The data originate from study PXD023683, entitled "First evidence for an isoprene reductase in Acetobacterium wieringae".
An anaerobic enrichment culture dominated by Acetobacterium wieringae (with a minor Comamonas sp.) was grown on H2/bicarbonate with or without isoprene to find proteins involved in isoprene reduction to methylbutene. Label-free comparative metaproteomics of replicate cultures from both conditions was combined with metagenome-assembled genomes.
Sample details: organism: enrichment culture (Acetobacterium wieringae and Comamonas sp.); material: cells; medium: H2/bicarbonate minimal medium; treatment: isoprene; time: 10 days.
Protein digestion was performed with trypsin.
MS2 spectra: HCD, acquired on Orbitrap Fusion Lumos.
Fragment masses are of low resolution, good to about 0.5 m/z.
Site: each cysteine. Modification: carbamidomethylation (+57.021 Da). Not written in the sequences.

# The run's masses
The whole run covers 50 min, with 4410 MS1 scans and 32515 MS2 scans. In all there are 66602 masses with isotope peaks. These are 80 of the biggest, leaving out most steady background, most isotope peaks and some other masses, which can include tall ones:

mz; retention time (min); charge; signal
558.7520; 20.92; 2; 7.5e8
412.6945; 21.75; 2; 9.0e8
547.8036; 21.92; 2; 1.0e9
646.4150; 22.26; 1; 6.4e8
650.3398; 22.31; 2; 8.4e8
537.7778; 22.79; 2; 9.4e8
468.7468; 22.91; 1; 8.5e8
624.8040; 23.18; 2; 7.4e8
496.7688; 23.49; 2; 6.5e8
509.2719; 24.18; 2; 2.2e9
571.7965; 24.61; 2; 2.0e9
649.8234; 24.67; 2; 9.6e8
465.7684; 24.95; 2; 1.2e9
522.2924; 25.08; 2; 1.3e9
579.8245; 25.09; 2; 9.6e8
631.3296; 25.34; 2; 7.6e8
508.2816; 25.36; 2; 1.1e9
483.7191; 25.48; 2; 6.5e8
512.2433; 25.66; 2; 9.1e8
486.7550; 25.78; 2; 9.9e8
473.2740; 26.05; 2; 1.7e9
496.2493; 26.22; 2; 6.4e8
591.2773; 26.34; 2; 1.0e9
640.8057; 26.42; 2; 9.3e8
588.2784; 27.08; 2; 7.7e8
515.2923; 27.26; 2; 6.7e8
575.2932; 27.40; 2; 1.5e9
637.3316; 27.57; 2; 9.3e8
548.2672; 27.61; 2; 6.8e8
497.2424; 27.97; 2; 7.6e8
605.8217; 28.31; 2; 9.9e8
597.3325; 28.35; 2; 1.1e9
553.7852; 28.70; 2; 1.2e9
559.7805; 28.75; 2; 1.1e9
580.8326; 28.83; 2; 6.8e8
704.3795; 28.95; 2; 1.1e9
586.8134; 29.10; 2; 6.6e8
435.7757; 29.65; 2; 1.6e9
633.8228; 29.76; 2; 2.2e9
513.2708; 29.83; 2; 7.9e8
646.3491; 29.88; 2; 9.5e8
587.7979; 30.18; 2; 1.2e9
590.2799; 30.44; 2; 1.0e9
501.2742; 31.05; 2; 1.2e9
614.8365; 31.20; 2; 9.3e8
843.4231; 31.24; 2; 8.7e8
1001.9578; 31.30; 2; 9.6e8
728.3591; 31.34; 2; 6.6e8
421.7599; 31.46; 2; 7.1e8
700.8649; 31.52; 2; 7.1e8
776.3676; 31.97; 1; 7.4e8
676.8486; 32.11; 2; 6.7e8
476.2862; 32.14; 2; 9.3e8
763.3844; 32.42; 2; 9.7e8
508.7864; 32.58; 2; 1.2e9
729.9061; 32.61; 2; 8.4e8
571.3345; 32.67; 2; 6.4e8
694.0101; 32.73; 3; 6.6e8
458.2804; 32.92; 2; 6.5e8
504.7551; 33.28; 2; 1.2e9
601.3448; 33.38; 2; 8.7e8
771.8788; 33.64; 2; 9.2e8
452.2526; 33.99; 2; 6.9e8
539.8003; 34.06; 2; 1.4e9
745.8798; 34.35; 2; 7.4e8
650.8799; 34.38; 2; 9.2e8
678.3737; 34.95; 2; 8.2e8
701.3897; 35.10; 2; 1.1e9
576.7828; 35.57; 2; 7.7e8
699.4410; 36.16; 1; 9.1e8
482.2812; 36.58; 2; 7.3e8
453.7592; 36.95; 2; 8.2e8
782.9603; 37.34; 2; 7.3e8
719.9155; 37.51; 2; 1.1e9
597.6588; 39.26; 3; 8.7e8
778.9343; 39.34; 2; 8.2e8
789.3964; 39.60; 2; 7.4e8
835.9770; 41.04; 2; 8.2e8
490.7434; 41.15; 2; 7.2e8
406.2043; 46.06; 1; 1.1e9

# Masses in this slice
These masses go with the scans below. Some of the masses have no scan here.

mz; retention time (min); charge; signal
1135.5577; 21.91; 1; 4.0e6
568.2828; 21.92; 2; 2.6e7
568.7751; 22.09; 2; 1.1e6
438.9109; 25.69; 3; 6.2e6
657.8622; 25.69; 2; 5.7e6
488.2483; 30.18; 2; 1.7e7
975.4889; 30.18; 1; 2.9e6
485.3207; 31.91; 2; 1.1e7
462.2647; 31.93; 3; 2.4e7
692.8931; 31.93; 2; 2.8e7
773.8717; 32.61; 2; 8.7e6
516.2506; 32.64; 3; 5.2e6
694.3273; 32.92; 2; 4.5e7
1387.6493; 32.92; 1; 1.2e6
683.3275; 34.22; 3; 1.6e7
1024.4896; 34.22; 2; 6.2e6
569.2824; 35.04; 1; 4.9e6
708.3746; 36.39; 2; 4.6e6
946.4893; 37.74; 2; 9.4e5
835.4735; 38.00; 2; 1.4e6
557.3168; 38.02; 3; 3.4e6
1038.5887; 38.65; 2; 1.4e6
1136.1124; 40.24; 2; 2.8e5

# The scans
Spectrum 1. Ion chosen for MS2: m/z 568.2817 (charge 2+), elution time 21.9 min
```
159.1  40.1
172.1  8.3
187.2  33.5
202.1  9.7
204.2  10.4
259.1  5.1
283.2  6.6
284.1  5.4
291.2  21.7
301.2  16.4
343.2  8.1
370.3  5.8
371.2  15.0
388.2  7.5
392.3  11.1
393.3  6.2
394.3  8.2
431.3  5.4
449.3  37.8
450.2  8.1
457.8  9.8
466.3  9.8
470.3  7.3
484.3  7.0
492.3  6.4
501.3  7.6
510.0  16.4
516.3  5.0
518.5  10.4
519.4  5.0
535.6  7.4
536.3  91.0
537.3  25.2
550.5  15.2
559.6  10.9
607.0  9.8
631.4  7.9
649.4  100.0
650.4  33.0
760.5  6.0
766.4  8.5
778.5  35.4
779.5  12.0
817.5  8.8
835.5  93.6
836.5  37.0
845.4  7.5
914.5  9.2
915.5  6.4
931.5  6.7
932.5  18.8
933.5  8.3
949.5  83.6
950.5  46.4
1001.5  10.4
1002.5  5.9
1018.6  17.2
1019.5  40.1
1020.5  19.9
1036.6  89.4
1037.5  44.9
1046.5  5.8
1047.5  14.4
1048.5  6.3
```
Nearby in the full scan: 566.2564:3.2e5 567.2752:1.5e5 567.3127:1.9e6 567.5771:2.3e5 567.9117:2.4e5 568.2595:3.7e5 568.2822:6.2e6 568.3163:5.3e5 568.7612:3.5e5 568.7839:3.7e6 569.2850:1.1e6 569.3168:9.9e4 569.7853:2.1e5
Peak identities:
ion	m/z
y2 +GK	204.2
y3 +S	291.2
y4 +T	392.3
y5 +G	449.3
y6 +S	536.3
y7 +L	649.4
y8 +E	778.5
y9 +G	835.5
y10 +N	949.5
y11 +S	1036.6
b2 +VS	187.2
b3 +N	301.2
b9	845.4
b10 +S	932.5
y5-H2O	431.3
y7-H2O	631.4
y8-H2O	760.5
y10-H2O	931.5
y10-H2O++	466.3
y11-H2O	1018.6
y11-NH3	1019.5
b3-H2O	283.2
b5-NH3	470.3
b10-H2O	914.5
a2	159.1
y9-H2O or a9	817.5
prec-H2O++	559.6
y5 iso1	450.2
y6 iso1	537.3
y7 iso1	650.4
y8 iso1	779.5
y9 iso1	836.5
b10 iso1	933.5
y10 iso1	950.5
y11-NH3 iso1	1020.5
y11 iso1	1037.5
Assignment: VSNGELSGTSGK
Probability: 99%

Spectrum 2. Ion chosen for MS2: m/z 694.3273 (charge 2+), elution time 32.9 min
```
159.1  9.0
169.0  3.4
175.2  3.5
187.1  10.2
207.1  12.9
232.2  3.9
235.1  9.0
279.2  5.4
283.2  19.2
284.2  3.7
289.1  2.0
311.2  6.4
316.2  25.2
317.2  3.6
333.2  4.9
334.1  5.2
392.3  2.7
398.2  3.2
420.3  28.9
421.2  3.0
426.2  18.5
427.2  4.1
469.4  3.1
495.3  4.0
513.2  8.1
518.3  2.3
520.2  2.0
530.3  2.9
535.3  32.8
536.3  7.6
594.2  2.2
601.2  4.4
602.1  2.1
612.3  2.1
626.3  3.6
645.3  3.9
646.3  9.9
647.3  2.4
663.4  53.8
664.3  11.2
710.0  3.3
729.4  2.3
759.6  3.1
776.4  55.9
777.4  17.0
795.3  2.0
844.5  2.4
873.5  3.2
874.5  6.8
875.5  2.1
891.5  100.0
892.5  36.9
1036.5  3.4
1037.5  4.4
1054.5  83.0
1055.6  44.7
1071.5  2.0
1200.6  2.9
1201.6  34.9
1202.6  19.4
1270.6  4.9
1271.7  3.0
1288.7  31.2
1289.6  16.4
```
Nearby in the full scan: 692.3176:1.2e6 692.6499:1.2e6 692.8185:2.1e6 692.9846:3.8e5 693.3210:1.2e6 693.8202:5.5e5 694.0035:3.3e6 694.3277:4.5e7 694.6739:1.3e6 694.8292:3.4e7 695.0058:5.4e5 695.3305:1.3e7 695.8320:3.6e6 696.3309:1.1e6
Peak identities:
ion	m/z
y1 +R	175.2
y2 +G	232.2
y3 +T	333.2
y4 +S	420.3
y5 +D	535.3
y6 +Q	663.4
y7 +L	776.4
y8 +D	891.5
y9 +Y	1054.5
y10 +F	1201.6
y11 +S	1288.7
b2 +VS	187.1
b3 +F	334.1
b5 +YD	612.3
y5-NH3	518.3
y6-H2O	645.3
y6-NH3	646.3
y8-H2O	873.5
y8-NH3	874.5
y9-H2O	1036.5
y11-H2O	1270.6
b5-H2O	594.2
a2	159.1
a4	469.4
b3-H2O or y3-NH3	316.2
y4 iso1	421.2
y5 iso1	536.3
y6-NH3 iso1	647.3
y6 iso1	664.3
y7 iso1	777.4
y8-NH3 iso1	875.5
y8 iso1	892.5
y10 iso1	1202.6
y11 iso1	1289.6
Assignment: VSFYDLQDSTGR
Probability: 99%

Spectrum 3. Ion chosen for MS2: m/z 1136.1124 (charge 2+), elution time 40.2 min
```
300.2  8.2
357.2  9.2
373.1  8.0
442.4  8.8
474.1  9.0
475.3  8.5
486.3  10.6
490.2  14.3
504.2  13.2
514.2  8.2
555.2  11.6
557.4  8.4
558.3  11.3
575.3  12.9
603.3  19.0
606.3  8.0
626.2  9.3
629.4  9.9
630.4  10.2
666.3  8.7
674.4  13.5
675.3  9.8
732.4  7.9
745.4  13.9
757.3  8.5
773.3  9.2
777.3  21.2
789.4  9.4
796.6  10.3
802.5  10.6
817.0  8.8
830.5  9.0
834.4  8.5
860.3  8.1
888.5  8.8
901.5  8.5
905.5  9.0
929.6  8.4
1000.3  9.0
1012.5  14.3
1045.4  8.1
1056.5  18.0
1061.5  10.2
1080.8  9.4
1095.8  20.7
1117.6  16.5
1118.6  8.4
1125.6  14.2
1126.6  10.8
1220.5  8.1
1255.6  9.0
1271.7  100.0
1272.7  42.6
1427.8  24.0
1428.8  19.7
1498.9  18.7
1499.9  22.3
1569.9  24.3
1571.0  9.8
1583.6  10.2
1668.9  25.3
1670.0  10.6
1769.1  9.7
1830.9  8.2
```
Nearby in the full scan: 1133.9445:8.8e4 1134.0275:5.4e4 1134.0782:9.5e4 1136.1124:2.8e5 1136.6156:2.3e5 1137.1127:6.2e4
Peak identities:
ion	m/z
y5	606.3
y7 +GN	777.3
y8 +Q	905.5
y10 +GV	1061.5
y12 +PL	1271.7
y14 +GV	1427.8
y15 +A	1498.9
y16 +A	1569.9
y17 +V	1668.9
b5	504.2
b6 +V	603.3
b8 +VA	773.3
b10 +AG	901.5
y8-NH3	888.5
b5-H2O	486.3
a6	575.3
a7	674.4
a8	745.4
y12 iso1	1272.7
y14 iso1	1428.8
y16 iso1	1571.0
y17 iso1	1670.0
Assignment: FGDLAVVAAGVPLGVQGNTNMIK
Probability: 99%

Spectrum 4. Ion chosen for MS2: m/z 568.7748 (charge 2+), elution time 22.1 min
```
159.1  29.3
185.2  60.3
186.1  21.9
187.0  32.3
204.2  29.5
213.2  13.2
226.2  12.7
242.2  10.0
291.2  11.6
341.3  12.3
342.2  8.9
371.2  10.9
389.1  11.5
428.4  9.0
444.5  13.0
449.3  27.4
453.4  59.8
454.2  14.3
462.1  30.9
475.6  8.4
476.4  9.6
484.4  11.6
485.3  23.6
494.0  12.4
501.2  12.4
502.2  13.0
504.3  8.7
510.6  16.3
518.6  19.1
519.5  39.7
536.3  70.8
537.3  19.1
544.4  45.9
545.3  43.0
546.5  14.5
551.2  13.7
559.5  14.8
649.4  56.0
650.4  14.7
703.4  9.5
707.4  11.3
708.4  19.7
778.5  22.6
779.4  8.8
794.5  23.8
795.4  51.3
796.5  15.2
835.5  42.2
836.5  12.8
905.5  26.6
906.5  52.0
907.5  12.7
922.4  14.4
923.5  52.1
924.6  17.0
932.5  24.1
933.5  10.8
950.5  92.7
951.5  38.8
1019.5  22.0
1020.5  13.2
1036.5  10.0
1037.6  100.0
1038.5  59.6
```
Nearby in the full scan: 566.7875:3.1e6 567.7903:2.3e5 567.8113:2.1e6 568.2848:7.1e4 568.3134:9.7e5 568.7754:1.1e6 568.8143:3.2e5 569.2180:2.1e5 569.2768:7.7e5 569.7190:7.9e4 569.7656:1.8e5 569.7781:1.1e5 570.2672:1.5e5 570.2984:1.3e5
Relative to scan 1, this peptide measures about 0.99 Da heavier. The peaks in common include that scan's b2, y2, y3, y5, y6, y7, y8 and y9.
Peak identities:
ion	m/z
y2 +GK	204.2
y3 +S	291.2
y5 +GT	449.3
y6 +S	536.3
y7 +L	649.4
y8 +E	778.5
y9 +G	835.5
y10 +N[Deamidated]	950.5
y11 +S	1037.6
y11++	519.5
b2 +VS	187.0
y11-H2O	1019.5
b4-H2O	341.3
a2	159.1
y6 iso1	537.3
y7 iso1	650.4
y8 iso1	779.4
y9 iso1	836.5
y10 iso1	951.5
y11 iso1	1038.5
Assignment: VSN[Deamidated]GELSGTSGK
Probability: 98%

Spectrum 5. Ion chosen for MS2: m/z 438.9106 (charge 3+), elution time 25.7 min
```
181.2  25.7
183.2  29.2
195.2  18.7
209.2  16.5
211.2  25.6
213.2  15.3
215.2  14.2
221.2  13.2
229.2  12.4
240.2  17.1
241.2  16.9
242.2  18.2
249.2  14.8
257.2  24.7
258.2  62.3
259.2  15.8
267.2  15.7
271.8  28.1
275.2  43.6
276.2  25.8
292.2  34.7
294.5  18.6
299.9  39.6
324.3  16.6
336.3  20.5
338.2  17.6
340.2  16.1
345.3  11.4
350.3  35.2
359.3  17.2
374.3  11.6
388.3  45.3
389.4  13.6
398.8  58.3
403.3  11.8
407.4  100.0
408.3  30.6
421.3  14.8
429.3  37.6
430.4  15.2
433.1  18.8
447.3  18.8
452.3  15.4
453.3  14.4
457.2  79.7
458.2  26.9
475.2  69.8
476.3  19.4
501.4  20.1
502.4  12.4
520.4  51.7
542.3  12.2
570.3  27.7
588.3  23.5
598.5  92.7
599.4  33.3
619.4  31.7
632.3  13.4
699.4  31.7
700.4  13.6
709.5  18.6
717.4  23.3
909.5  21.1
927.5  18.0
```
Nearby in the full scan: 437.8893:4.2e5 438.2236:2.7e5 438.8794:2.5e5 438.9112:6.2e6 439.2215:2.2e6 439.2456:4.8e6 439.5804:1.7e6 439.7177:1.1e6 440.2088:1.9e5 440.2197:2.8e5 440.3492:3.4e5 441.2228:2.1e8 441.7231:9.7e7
Peak identities:
ion	m/z
y2 +QK	275.2
y3 +I	388.3
y4 +I	501.4
y5 +P	598.5
y5++	299.9
b2 +EH	267.2
b3 +A	338.2
b4 +H	475.2
b5 +I	588.3
b6 +E	717.4
b6++	359.3
b8 +PI	927.5
y2-H2O	257.2
b2-H2O	249.2
b4-H2O	457.2
b7-H2O++	398.8
y9+++ or b6-H2O++	350.3
prec-H2O+++	433.1
y3 iso1	389.4
b4-H2O iso1	458.2
b4 iso1	476.3
y5 iso1	599.4
Assignment: EHAHIEPIIQK
Probability: 99%

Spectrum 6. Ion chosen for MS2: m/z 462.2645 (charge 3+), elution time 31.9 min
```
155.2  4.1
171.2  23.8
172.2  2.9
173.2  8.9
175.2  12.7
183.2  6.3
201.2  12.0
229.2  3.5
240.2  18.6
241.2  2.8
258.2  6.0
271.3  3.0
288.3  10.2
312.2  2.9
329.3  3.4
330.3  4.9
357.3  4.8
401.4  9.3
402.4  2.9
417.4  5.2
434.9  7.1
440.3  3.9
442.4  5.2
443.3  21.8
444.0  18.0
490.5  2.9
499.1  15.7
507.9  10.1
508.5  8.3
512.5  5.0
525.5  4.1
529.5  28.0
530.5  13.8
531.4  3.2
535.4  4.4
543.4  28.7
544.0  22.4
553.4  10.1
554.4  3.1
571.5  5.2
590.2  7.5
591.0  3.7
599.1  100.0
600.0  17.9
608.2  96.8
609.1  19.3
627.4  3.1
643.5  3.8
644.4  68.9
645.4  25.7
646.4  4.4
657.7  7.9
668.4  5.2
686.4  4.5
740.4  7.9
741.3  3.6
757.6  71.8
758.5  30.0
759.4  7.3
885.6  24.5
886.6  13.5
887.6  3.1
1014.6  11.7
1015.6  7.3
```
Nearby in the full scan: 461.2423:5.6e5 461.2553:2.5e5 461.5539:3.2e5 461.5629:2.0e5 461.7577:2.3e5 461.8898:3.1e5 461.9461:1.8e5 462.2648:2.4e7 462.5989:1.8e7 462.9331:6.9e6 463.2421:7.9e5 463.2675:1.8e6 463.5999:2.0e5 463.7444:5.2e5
Peak identities:
ion	m/z
y1 +R	175.2
y2 +L	288.3
y3 +I	401.4
y3++	201.2
y4 +Q	529.5
y5 +D	644.4
y6 +I	757.6
y7 +K	885.6
y7++	443.3
y8 +E	1014.6
y8++	507.9
y9++ +A	543.4
y10++ +E	608.2
y11++ +V	657.7
b2 +AV	171.2
y2-NH3	271.3
y4-NH3	512.5
y5-NH3	627.4
y8-H2O++	499.1
y10-H2O++	599.1
y3 iso1	402.4
y5 iso1	645.4
y6 iso1	758.5
y7 iso1	886.6
y8 iso1	1015.6
Assignment: AVEAEKIDQILR
Probability: 99%

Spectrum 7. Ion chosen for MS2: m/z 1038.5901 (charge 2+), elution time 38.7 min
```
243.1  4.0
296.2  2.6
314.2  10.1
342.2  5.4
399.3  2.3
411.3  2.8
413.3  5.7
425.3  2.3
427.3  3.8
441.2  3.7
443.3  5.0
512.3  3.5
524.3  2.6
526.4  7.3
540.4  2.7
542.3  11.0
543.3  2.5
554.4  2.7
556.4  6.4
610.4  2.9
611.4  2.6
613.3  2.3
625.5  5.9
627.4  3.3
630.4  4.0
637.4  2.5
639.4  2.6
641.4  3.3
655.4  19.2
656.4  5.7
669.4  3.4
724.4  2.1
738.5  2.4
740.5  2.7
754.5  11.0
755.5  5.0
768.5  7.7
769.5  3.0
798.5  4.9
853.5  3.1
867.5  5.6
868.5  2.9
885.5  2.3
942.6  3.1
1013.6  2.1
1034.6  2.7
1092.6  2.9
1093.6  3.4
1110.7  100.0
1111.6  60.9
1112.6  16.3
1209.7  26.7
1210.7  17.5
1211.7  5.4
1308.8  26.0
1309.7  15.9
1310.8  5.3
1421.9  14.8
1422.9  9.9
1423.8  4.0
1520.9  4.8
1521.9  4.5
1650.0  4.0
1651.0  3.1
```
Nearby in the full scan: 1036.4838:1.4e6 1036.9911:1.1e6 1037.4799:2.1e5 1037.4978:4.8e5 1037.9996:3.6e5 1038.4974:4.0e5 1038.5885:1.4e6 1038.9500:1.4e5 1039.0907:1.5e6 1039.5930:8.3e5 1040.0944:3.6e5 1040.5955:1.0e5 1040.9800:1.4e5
Peak identities:
ion	m/z
y6	630.4
y8 +PA	798.5
y9 +S	885.5
y10 +G	942.6
y11 +A	1013.6
y12 +P	1110.7
y13 +V	1209.7
y14 +V	1308.8
y15 +I	1421.9
y16 +V	1520.9
y17 +E	1650.0
b2 +LE	243.1
b3 +A	314.2
b4 +I	427.3
b5 +E	556.4
b6 +V	655.4
b7 +I	768.5
y6-NH3	613.3
y12-H2O	1092.6
y12-NH3	1093.6
b3-H2O	296.2
b6-H2O	637.4
a4	399.3
a6	627.4
a7	740.5
b6 iso1	656.4
b7 iso1	769.5
y12 iso1	1111.6
y13 iso1	1210.7
y14 iso1	1309.7
y15 iso1	1422.9
y16 iso1	1521.9
y17 iso1	1651.0
Assignment: LEAIEVIVVPAGSPAPGSTIR
Probability: 99%

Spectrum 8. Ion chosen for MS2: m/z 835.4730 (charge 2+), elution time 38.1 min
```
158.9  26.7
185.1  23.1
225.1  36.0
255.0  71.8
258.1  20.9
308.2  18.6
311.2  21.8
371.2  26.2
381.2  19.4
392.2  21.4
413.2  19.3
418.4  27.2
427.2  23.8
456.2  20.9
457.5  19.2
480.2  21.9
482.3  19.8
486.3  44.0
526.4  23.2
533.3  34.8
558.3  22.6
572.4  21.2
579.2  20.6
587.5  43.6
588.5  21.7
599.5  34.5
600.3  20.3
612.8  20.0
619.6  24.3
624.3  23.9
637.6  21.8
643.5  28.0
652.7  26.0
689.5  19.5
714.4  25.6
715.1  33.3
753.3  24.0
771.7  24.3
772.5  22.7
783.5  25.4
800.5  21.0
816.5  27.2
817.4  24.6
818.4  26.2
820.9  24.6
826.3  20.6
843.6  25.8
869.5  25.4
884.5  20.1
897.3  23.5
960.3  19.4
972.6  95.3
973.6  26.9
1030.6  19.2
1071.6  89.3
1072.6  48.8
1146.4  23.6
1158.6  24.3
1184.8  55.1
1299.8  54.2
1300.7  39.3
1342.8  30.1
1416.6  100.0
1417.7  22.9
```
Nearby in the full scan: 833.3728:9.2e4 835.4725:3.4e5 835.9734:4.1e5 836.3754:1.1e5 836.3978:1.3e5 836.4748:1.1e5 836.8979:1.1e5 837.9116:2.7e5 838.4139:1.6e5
Peak identities:
ion	m/z
y5	643.5
y6 +E	772.5
y7 +A	843.6
y8 +E	972.6
y9 +V	1071.6
y10 +I	1184.8
y11 +D	1299.8
y12++ +K	714.4
b3 +LEK	371.2
b4 +D	486.3
b5 +I	599.5
y8 iso1	973.6
y9 iso1	1072.6
y11 iso1	1300.7
Assignment: LEKDIVEAEIEILR
Probability: 99%

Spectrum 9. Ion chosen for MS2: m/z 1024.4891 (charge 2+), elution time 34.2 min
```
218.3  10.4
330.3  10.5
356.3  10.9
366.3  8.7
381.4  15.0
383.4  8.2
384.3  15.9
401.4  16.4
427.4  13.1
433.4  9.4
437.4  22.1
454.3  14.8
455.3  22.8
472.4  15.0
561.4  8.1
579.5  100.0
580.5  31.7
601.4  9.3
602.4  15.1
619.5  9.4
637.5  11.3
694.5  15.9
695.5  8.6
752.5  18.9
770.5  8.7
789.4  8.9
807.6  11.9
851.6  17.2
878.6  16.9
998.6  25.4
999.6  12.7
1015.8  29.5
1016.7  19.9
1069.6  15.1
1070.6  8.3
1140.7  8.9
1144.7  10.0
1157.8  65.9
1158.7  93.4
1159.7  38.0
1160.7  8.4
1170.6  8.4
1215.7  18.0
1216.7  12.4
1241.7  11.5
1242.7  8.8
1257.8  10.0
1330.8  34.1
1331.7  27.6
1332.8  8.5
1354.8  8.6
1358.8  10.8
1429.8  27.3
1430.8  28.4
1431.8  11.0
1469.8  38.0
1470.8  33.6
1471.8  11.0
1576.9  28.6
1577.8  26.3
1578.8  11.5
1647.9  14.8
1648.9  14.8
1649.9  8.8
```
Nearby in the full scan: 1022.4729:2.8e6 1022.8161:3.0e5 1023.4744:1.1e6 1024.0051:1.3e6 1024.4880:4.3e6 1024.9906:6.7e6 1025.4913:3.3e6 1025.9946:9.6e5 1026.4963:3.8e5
Peak identities:
ion	m/z
y2 +AK	218.3
y3 +Y	381.4
y5 +PT	579.5
y6 +D	694.5
y7 +L	807.6
y8 +A	878.6
y10 +EH	1144.7
y11 +A	1215.7
y12 +D	1330.8
y13 +V	1429.8
y14 +F	1576.9
y15 +A	1647.9
b4	330.3
b5 +A	401.4
b6 +A	472.4
b7 +F	619.5
b12	1170.6
b13 +A	1241.7
b14 +L	1354.8
b15 +D	1469.8
y5-H2O	561.4
y9-NH3	998.6
b5-NH3	384.3
b6-H2O	454.3
b6-NH3	455.3
b7-H2O	601.4
b7-NH3	602.4
y5 iso1	580.5
y6 iso1	695.5
y9-NH3 iso1	999.6
y11 iso1	1216.7
b13 iso1	1242.7
y12 iso1	1331.7
y13 iso1	1430.8
b15 iso1	1470.8
y14 iso1	1577.8
y15 iso1	1648.9
Assignment: TGGNAAFVDAEHALDPTYAK
Probability: 99%

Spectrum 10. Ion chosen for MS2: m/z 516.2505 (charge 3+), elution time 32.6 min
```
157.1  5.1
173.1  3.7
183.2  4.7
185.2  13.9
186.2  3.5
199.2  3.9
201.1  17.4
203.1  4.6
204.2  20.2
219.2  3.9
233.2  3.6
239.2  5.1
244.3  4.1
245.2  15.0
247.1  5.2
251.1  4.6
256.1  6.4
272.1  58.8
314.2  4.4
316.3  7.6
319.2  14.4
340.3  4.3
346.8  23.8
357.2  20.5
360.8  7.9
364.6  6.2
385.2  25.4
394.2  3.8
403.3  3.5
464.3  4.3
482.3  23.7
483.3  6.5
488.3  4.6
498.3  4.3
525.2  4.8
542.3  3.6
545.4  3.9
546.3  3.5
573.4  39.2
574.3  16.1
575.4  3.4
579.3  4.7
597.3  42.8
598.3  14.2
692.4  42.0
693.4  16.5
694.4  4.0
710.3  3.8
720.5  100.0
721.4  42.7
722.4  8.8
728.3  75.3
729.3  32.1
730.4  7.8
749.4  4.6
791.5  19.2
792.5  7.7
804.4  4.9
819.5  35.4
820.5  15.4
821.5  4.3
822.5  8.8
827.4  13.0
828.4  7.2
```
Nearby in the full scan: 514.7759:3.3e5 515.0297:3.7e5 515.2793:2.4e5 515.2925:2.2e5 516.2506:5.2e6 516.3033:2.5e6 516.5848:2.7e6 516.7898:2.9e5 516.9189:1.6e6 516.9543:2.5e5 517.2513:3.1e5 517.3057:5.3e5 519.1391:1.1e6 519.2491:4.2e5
Peak identities:
ion	m/z
y2 +GK	204.2
y3 +D	319.2
y4 +Y	482.3
y5 +D	597.3
y6 +M	728.3
y7 +V	827.4
b2 +VR	256.1
b5 +PYG	573.4
b6 +F	720.5
b6++	360.8
b7 +V	819.5
y4-H2O	464.3
y5-H2O	579.3
b2-NH3	239.2
b4-H2O	498.3
y4 iso1	483.3
b5 iso1	574.3
y5 iso1	598.3
b6 iso1	721.4
y6 iso1	729.3
b7 iso1	820.5
y7 iso1	828.4
Assignment: VRPYGFVMDYDGK
Probability: 99%

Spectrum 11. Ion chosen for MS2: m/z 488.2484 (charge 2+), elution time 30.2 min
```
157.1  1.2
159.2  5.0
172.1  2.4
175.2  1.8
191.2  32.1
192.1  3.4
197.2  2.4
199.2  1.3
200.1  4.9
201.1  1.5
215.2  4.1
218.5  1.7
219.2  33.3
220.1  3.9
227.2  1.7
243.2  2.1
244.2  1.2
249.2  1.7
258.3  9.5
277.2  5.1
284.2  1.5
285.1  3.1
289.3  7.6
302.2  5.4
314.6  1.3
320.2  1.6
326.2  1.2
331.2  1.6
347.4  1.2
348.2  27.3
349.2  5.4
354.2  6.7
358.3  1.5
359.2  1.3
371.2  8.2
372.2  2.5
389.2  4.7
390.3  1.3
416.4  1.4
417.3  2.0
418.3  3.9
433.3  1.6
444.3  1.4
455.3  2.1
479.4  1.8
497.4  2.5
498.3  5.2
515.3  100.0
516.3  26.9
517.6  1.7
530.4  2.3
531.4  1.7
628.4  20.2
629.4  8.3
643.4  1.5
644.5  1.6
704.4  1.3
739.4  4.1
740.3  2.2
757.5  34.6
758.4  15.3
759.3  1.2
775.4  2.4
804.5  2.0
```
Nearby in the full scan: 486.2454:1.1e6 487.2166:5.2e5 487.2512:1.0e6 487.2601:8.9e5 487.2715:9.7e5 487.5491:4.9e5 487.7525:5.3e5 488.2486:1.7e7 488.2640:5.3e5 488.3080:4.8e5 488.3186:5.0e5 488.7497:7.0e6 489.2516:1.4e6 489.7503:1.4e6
Peak identities:
ion	m/z
y3 +GGR	289.3
y4 +E	418.3
y5 +P	515.3
y5++	258.3
y6 +I	628.4
y7 +E	757.5
b2 +AF	219.2
b3 +E	348.2
y2-NH3	215.2
y5-H2O	497.4
y5-NH3	498.3
y7-H2O	739.4
a2	191.2
a5	530.4
y5 iso1	516.3
y6 iso1	629.4
y7 iso1	758.4
Assignment: AFEIPEGGR
Probability: 99%

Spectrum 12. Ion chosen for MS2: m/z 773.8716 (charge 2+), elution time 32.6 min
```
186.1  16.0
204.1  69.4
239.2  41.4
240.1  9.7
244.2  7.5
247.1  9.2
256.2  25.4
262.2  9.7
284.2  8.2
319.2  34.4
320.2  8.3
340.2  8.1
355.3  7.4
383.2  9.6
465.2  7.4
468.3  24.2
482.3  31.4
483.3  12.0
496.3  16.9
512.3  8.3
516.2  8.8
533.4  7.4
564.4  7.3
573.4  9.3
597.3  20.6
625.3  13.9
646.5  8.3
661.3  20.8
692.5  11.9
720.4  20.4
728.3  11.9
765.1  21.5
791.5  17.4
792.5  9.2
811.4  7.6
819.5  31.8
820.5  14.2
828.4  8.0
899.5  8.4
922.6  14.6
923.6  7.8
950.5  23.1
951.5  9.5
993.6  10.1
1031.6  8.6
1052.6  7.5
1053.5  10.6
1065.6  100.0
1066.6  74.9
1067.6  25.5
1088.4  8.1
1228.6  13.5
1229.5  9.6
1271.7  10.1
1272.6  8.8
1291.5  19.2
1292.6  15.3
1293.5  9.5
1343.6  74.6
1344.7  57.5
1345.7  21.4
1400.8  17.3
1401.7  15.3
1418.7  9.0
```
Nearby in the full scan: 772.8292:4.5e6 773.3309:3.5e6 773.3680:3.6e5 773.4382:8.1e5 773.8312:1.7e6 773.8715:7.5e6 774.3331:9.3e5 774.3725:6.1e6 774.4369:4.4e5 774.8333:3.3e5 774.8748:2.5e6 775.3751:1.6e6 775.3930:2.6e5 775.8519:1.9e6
Same neutral mass as scan 10, in a different charge state and at about the same time. Shared peaks include scan 10's b5, b6, b7, y2, y3, y4, y5 and y6.
Peak identities:
ion	m/z
y2 +GK	204.1
y3 +D	319.2
y4 +Y	482.3
y5 +D	597.3
y6 +M	728.3
y9 +GFV	1031.6
y11 +PY	1291.5
y11++	646.5
b2 +VR	256.2
b5 +PYG	573.4
b6 +F	720.4
b7 +V	819.5
b8 +M	950.5
b9 +D	1065.6
b9++	533.4
b10 +Y	1228.6
b11 +D	1343.6
y2-H2O	186.1
y4-NH3	465.2
b2-NH3	239.2
a7	791.5
b4 or y9++	516.2
prec-H2O++	765.1
y4 iso1	483.3
b7 iso1	820.5
b8 iso1	951.5
b9 iso1	1066.6
b10 iso1	1229.5
y11 iso1	1292.6
b11 iso1	1344.7
Assignment: VRPYGFVMDYDGK
Probability: 99%

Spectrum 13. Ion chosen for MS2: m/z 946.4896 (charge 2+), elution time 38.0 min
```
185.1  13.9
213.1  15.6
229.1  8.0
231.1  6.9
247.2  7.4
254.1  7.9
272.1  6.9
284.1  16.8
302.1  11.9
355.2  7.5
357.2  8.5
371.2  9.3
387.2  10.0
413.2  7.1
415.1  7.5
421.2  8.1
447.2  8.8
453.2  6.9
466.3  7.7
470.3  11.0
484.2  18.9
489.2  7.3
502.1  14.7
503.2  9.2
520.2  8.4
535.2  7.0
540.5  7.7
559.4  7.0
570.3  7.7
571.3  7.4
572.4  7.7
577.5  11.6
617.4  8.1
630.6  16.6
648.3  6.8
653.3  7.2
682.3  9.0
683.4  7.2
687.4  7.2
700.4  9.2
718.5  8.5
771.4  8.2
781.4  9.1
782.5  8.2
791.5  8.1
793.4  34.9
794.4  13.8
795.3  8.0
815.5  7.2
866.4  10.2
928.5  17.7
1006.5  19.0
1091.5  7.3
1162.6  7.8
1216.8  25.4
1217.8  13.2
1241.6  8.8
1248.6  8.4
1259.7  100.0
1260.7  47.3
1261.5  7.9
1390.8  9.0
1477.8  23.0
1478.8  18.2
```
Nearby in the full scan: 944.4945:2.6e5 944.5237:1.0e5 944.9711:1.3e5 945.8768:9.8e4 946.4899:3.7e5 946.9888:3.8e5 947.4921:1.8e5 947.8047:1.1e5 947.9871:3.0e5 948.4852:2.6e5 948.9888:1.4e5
Peak identities:
ion	m/z
y5	577.5
y7 +TI	791.5
y9 +SQ	1006.5
y11 +GV	1162.6
y12 +P	1259.7
y12++	630.6
y13 +M	1390.8
y14 +S	1477.8
b2 +ET	231.1
b3 +A	302.1
b4 +I	415.1
b5 +S	502.1
y3-H2O	371.2
y5-H2O	559.4
y12-H2O	1241.6
b2-H2O	213.1
b3-H2O	284.1
b5-H2O	484.2
a4	387.2
y12 iso1	1260.7
y14 iso1	1478.8
Assignment: ETAISMPGVSQTISTLEK
Probability: 99%

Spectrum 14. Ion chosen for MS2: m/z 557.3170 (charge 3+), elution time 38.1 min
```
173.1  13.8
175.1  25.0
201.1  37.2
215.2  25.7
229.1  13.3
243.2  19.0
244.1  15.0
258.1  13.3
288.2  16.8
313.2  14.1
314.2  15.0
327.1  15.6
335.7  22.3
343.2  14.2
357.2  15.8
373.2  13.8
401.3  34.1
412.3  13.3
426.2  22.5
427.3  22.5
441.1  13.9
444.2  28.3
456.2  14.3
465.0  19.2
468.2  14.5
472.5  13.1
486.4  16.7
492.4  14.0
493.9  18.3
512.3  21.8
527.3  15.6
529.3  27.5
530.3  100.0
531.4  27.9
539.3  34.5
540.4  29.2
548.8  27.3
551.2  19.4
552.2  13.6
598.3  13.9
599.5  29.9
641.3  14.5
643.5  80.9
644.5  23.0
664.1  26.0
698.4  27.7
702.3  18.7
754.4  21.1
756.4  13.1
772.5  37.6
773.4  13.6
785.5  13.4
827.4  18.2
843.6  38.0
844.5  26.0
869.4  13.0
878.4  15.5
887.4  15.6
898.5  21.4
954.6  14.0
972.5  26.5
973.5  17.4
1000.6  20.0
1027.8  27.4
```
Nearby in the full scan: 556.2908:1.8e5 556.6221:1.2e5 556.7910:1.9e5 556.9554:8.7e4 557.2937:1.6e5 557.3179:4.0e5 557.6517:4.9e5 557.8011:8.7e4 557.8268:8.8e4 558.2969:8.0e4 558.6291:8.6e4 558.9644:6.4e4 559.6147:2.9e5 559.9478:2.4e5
The same neutral mass as scan 8, in a different charge state and at about the same time. The peaks in common include that scan's b4, y5, y6, y7 and y8.
Peak identities:
ion	m/z
y1 +R	175.1
y2 +L	288.2
y3 +I	401.3
y3++	201.1
y4 +E	530.3
y5 +I	643.5
y6 +E	772.5
y7 +A	843.6
y8 +E	972.5
b2 +LE	243.2
b4 +KD	486.4
b6 +IV	698.4
b7 +E	827.4
b8 +A	898.5
a2	215.2
a3	343.2
y4 iso1	531.4
y5 iso1	644.5
y6 iso1	773.4
y7 iso1	844.5
y8 iso1	973.5
Assignment: LEKDIVEAEIEILR
Probability: 99%

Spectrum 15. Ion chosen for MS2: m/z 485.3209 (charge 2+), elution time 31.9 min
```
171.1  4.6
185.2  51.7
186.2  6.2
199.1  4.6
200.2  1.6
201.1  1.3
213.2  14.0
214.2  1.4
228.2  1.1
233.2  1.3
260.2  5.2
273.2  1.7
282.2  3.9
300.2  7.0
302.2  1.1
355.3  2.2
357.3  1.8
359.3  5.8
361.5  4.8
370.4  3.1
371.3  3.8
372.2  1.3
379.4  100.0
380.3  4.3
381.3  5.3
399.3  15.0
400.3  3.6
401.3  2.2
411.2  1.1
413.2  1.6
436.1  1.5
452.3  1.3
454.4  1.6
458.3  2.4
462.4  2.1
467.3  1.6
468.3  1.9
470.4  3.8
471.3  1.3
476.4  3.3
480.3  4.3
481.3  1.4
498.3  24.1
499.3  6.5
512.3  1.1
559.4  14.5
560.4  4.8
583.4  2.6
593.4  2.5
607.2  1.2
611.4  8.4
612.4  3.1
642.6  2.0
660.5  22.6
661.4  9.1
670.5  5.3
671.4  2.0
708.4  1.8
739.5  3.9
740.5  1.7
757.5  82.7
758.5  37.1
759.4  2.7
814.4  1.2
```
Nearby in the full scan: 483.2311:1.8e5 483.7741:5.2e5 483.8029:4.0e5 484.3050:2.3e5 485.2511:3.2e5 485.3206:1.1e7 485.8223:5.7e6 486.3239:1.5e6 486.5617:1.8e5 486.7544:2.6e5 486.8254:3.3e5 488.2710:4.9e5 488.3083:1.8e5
Peak identities:
ion	m/z
y2 +IK	260.2
y3 +V	359.3
y4 +V	458.3
y5 +T	559.4
y6 +T	660.5
y7 +P	757.5
y7++	379.4
b2 +VI	213.2
b6	611.4
y7-H2O	739.5
b6-H2O	593.4
a2	185.2
a3	282.2
a6	583.4
prec-H2O++	476.4
y5 iso1	560.4
b6 iso1	612.4
y6 iso1	661.4
y7 iso1	758.5
Assignment: VIPTTVVIK
Probability: 99%

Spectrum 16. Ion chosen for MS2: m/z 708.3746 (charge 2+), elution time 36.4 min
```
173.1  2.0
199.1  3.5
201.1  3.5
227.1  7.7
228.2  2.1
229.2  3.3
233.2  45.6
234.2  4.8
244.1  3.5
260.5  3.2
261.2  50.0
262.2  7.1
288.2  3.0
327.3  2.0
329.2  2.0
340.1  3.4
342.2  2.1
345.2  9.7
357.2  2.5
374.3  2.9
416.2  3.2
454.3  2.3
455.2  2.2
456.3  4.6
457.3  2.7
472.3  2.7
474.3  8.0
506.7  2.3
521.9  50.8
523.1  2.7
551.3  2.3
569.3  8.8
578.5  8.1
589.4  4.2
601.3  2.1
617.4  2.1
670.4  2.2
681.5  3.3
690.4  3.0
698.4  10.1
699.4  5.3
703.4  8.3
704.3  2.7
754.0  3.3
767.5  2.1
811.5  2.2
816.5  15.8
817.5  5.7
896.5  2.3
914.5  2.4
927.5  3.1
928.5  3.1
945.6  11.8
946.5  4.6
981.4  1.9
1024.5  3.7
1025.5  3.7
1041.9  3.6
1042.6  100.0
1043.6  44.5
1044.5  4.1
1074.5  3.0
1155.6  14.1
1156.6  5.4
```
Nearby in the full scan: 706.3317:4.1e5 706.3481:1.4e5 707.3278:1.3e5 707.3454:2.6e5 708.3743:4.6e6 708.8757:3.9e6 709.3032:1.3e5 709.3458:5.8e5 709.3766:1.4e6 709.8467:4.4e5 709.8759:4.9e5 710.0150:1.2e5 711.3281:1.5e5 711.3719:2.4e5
Peak identities:
ion	m/z
y3 +PTK	345.2
y4 +E	474.3
y5 +D	589.4
y6 +N	703.4
y7 +I	816.5
y8 +E	945.6
y9 +P	1042.6
y9++	521.9
y10 +I	1155.6
y10++	578.5
b2 +FI	261.2
b3 +I	374.3
y3-H2O	327.3
y4-H2O	456.3
y8-H2O	927.5
y9-H2O	1024.5
y10-H2O++	569.3
a2	233.2
y6 iso1	704.3
y7 iso1	817.5
y8 iso1	946.5
y9 iso1	1043.6
y10 iso1	1156.6
Assignment: FIIPEINDEPTK
Probability: 99%

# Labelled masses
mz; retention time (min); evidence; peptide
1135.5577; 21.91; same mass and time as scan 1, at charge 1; VSNGELSGTSGK
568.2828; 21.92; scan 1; VSNGELSGTSGK
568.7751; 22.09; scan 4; VSN[Deamidated]GELSGTSGK
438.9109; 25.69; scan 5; EHAHIEPIIQK
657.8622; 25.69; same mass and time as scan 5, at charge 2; EHAHIEPIIQK
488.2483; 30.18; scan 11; AFEIPEGGR
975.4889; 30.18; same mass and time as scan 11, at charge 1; AFEIPEGGR
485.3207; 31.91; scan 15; VIPTTVVIK
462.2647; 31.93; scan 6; AVEAEKIDQILR
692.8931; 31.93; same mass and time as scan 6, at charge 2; AVEAEKIDQILR
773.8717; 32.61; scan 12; VRPYGFVMDYDGK
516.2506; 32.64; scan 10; VRPYGFVMDYDGK
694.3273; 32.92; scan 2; VSFYDLQDSTGR
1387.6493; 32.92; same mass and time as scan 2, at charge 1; VSFYDLQDSTGR
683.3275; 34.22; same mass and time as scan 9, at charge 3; TGGNAAFVDAEHALDPTYAK
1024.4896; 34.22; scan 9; TGGNAAFVDAEHALDPTYAK
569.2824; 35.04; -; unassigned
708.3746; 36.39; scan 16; FIIPEINDEPTK
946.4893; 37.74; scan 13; ETAISMPGVSQTISTLEK
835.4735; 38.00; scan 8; LEKDIVEAEIEILR
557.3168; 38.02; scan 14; LEKDIVEAEIEILR
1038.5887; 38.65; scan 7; LEAIEVIVVPAGSPAPGSTIR
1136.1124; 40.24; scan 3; FGDLAVVAAGVPLGVQGNTNMIK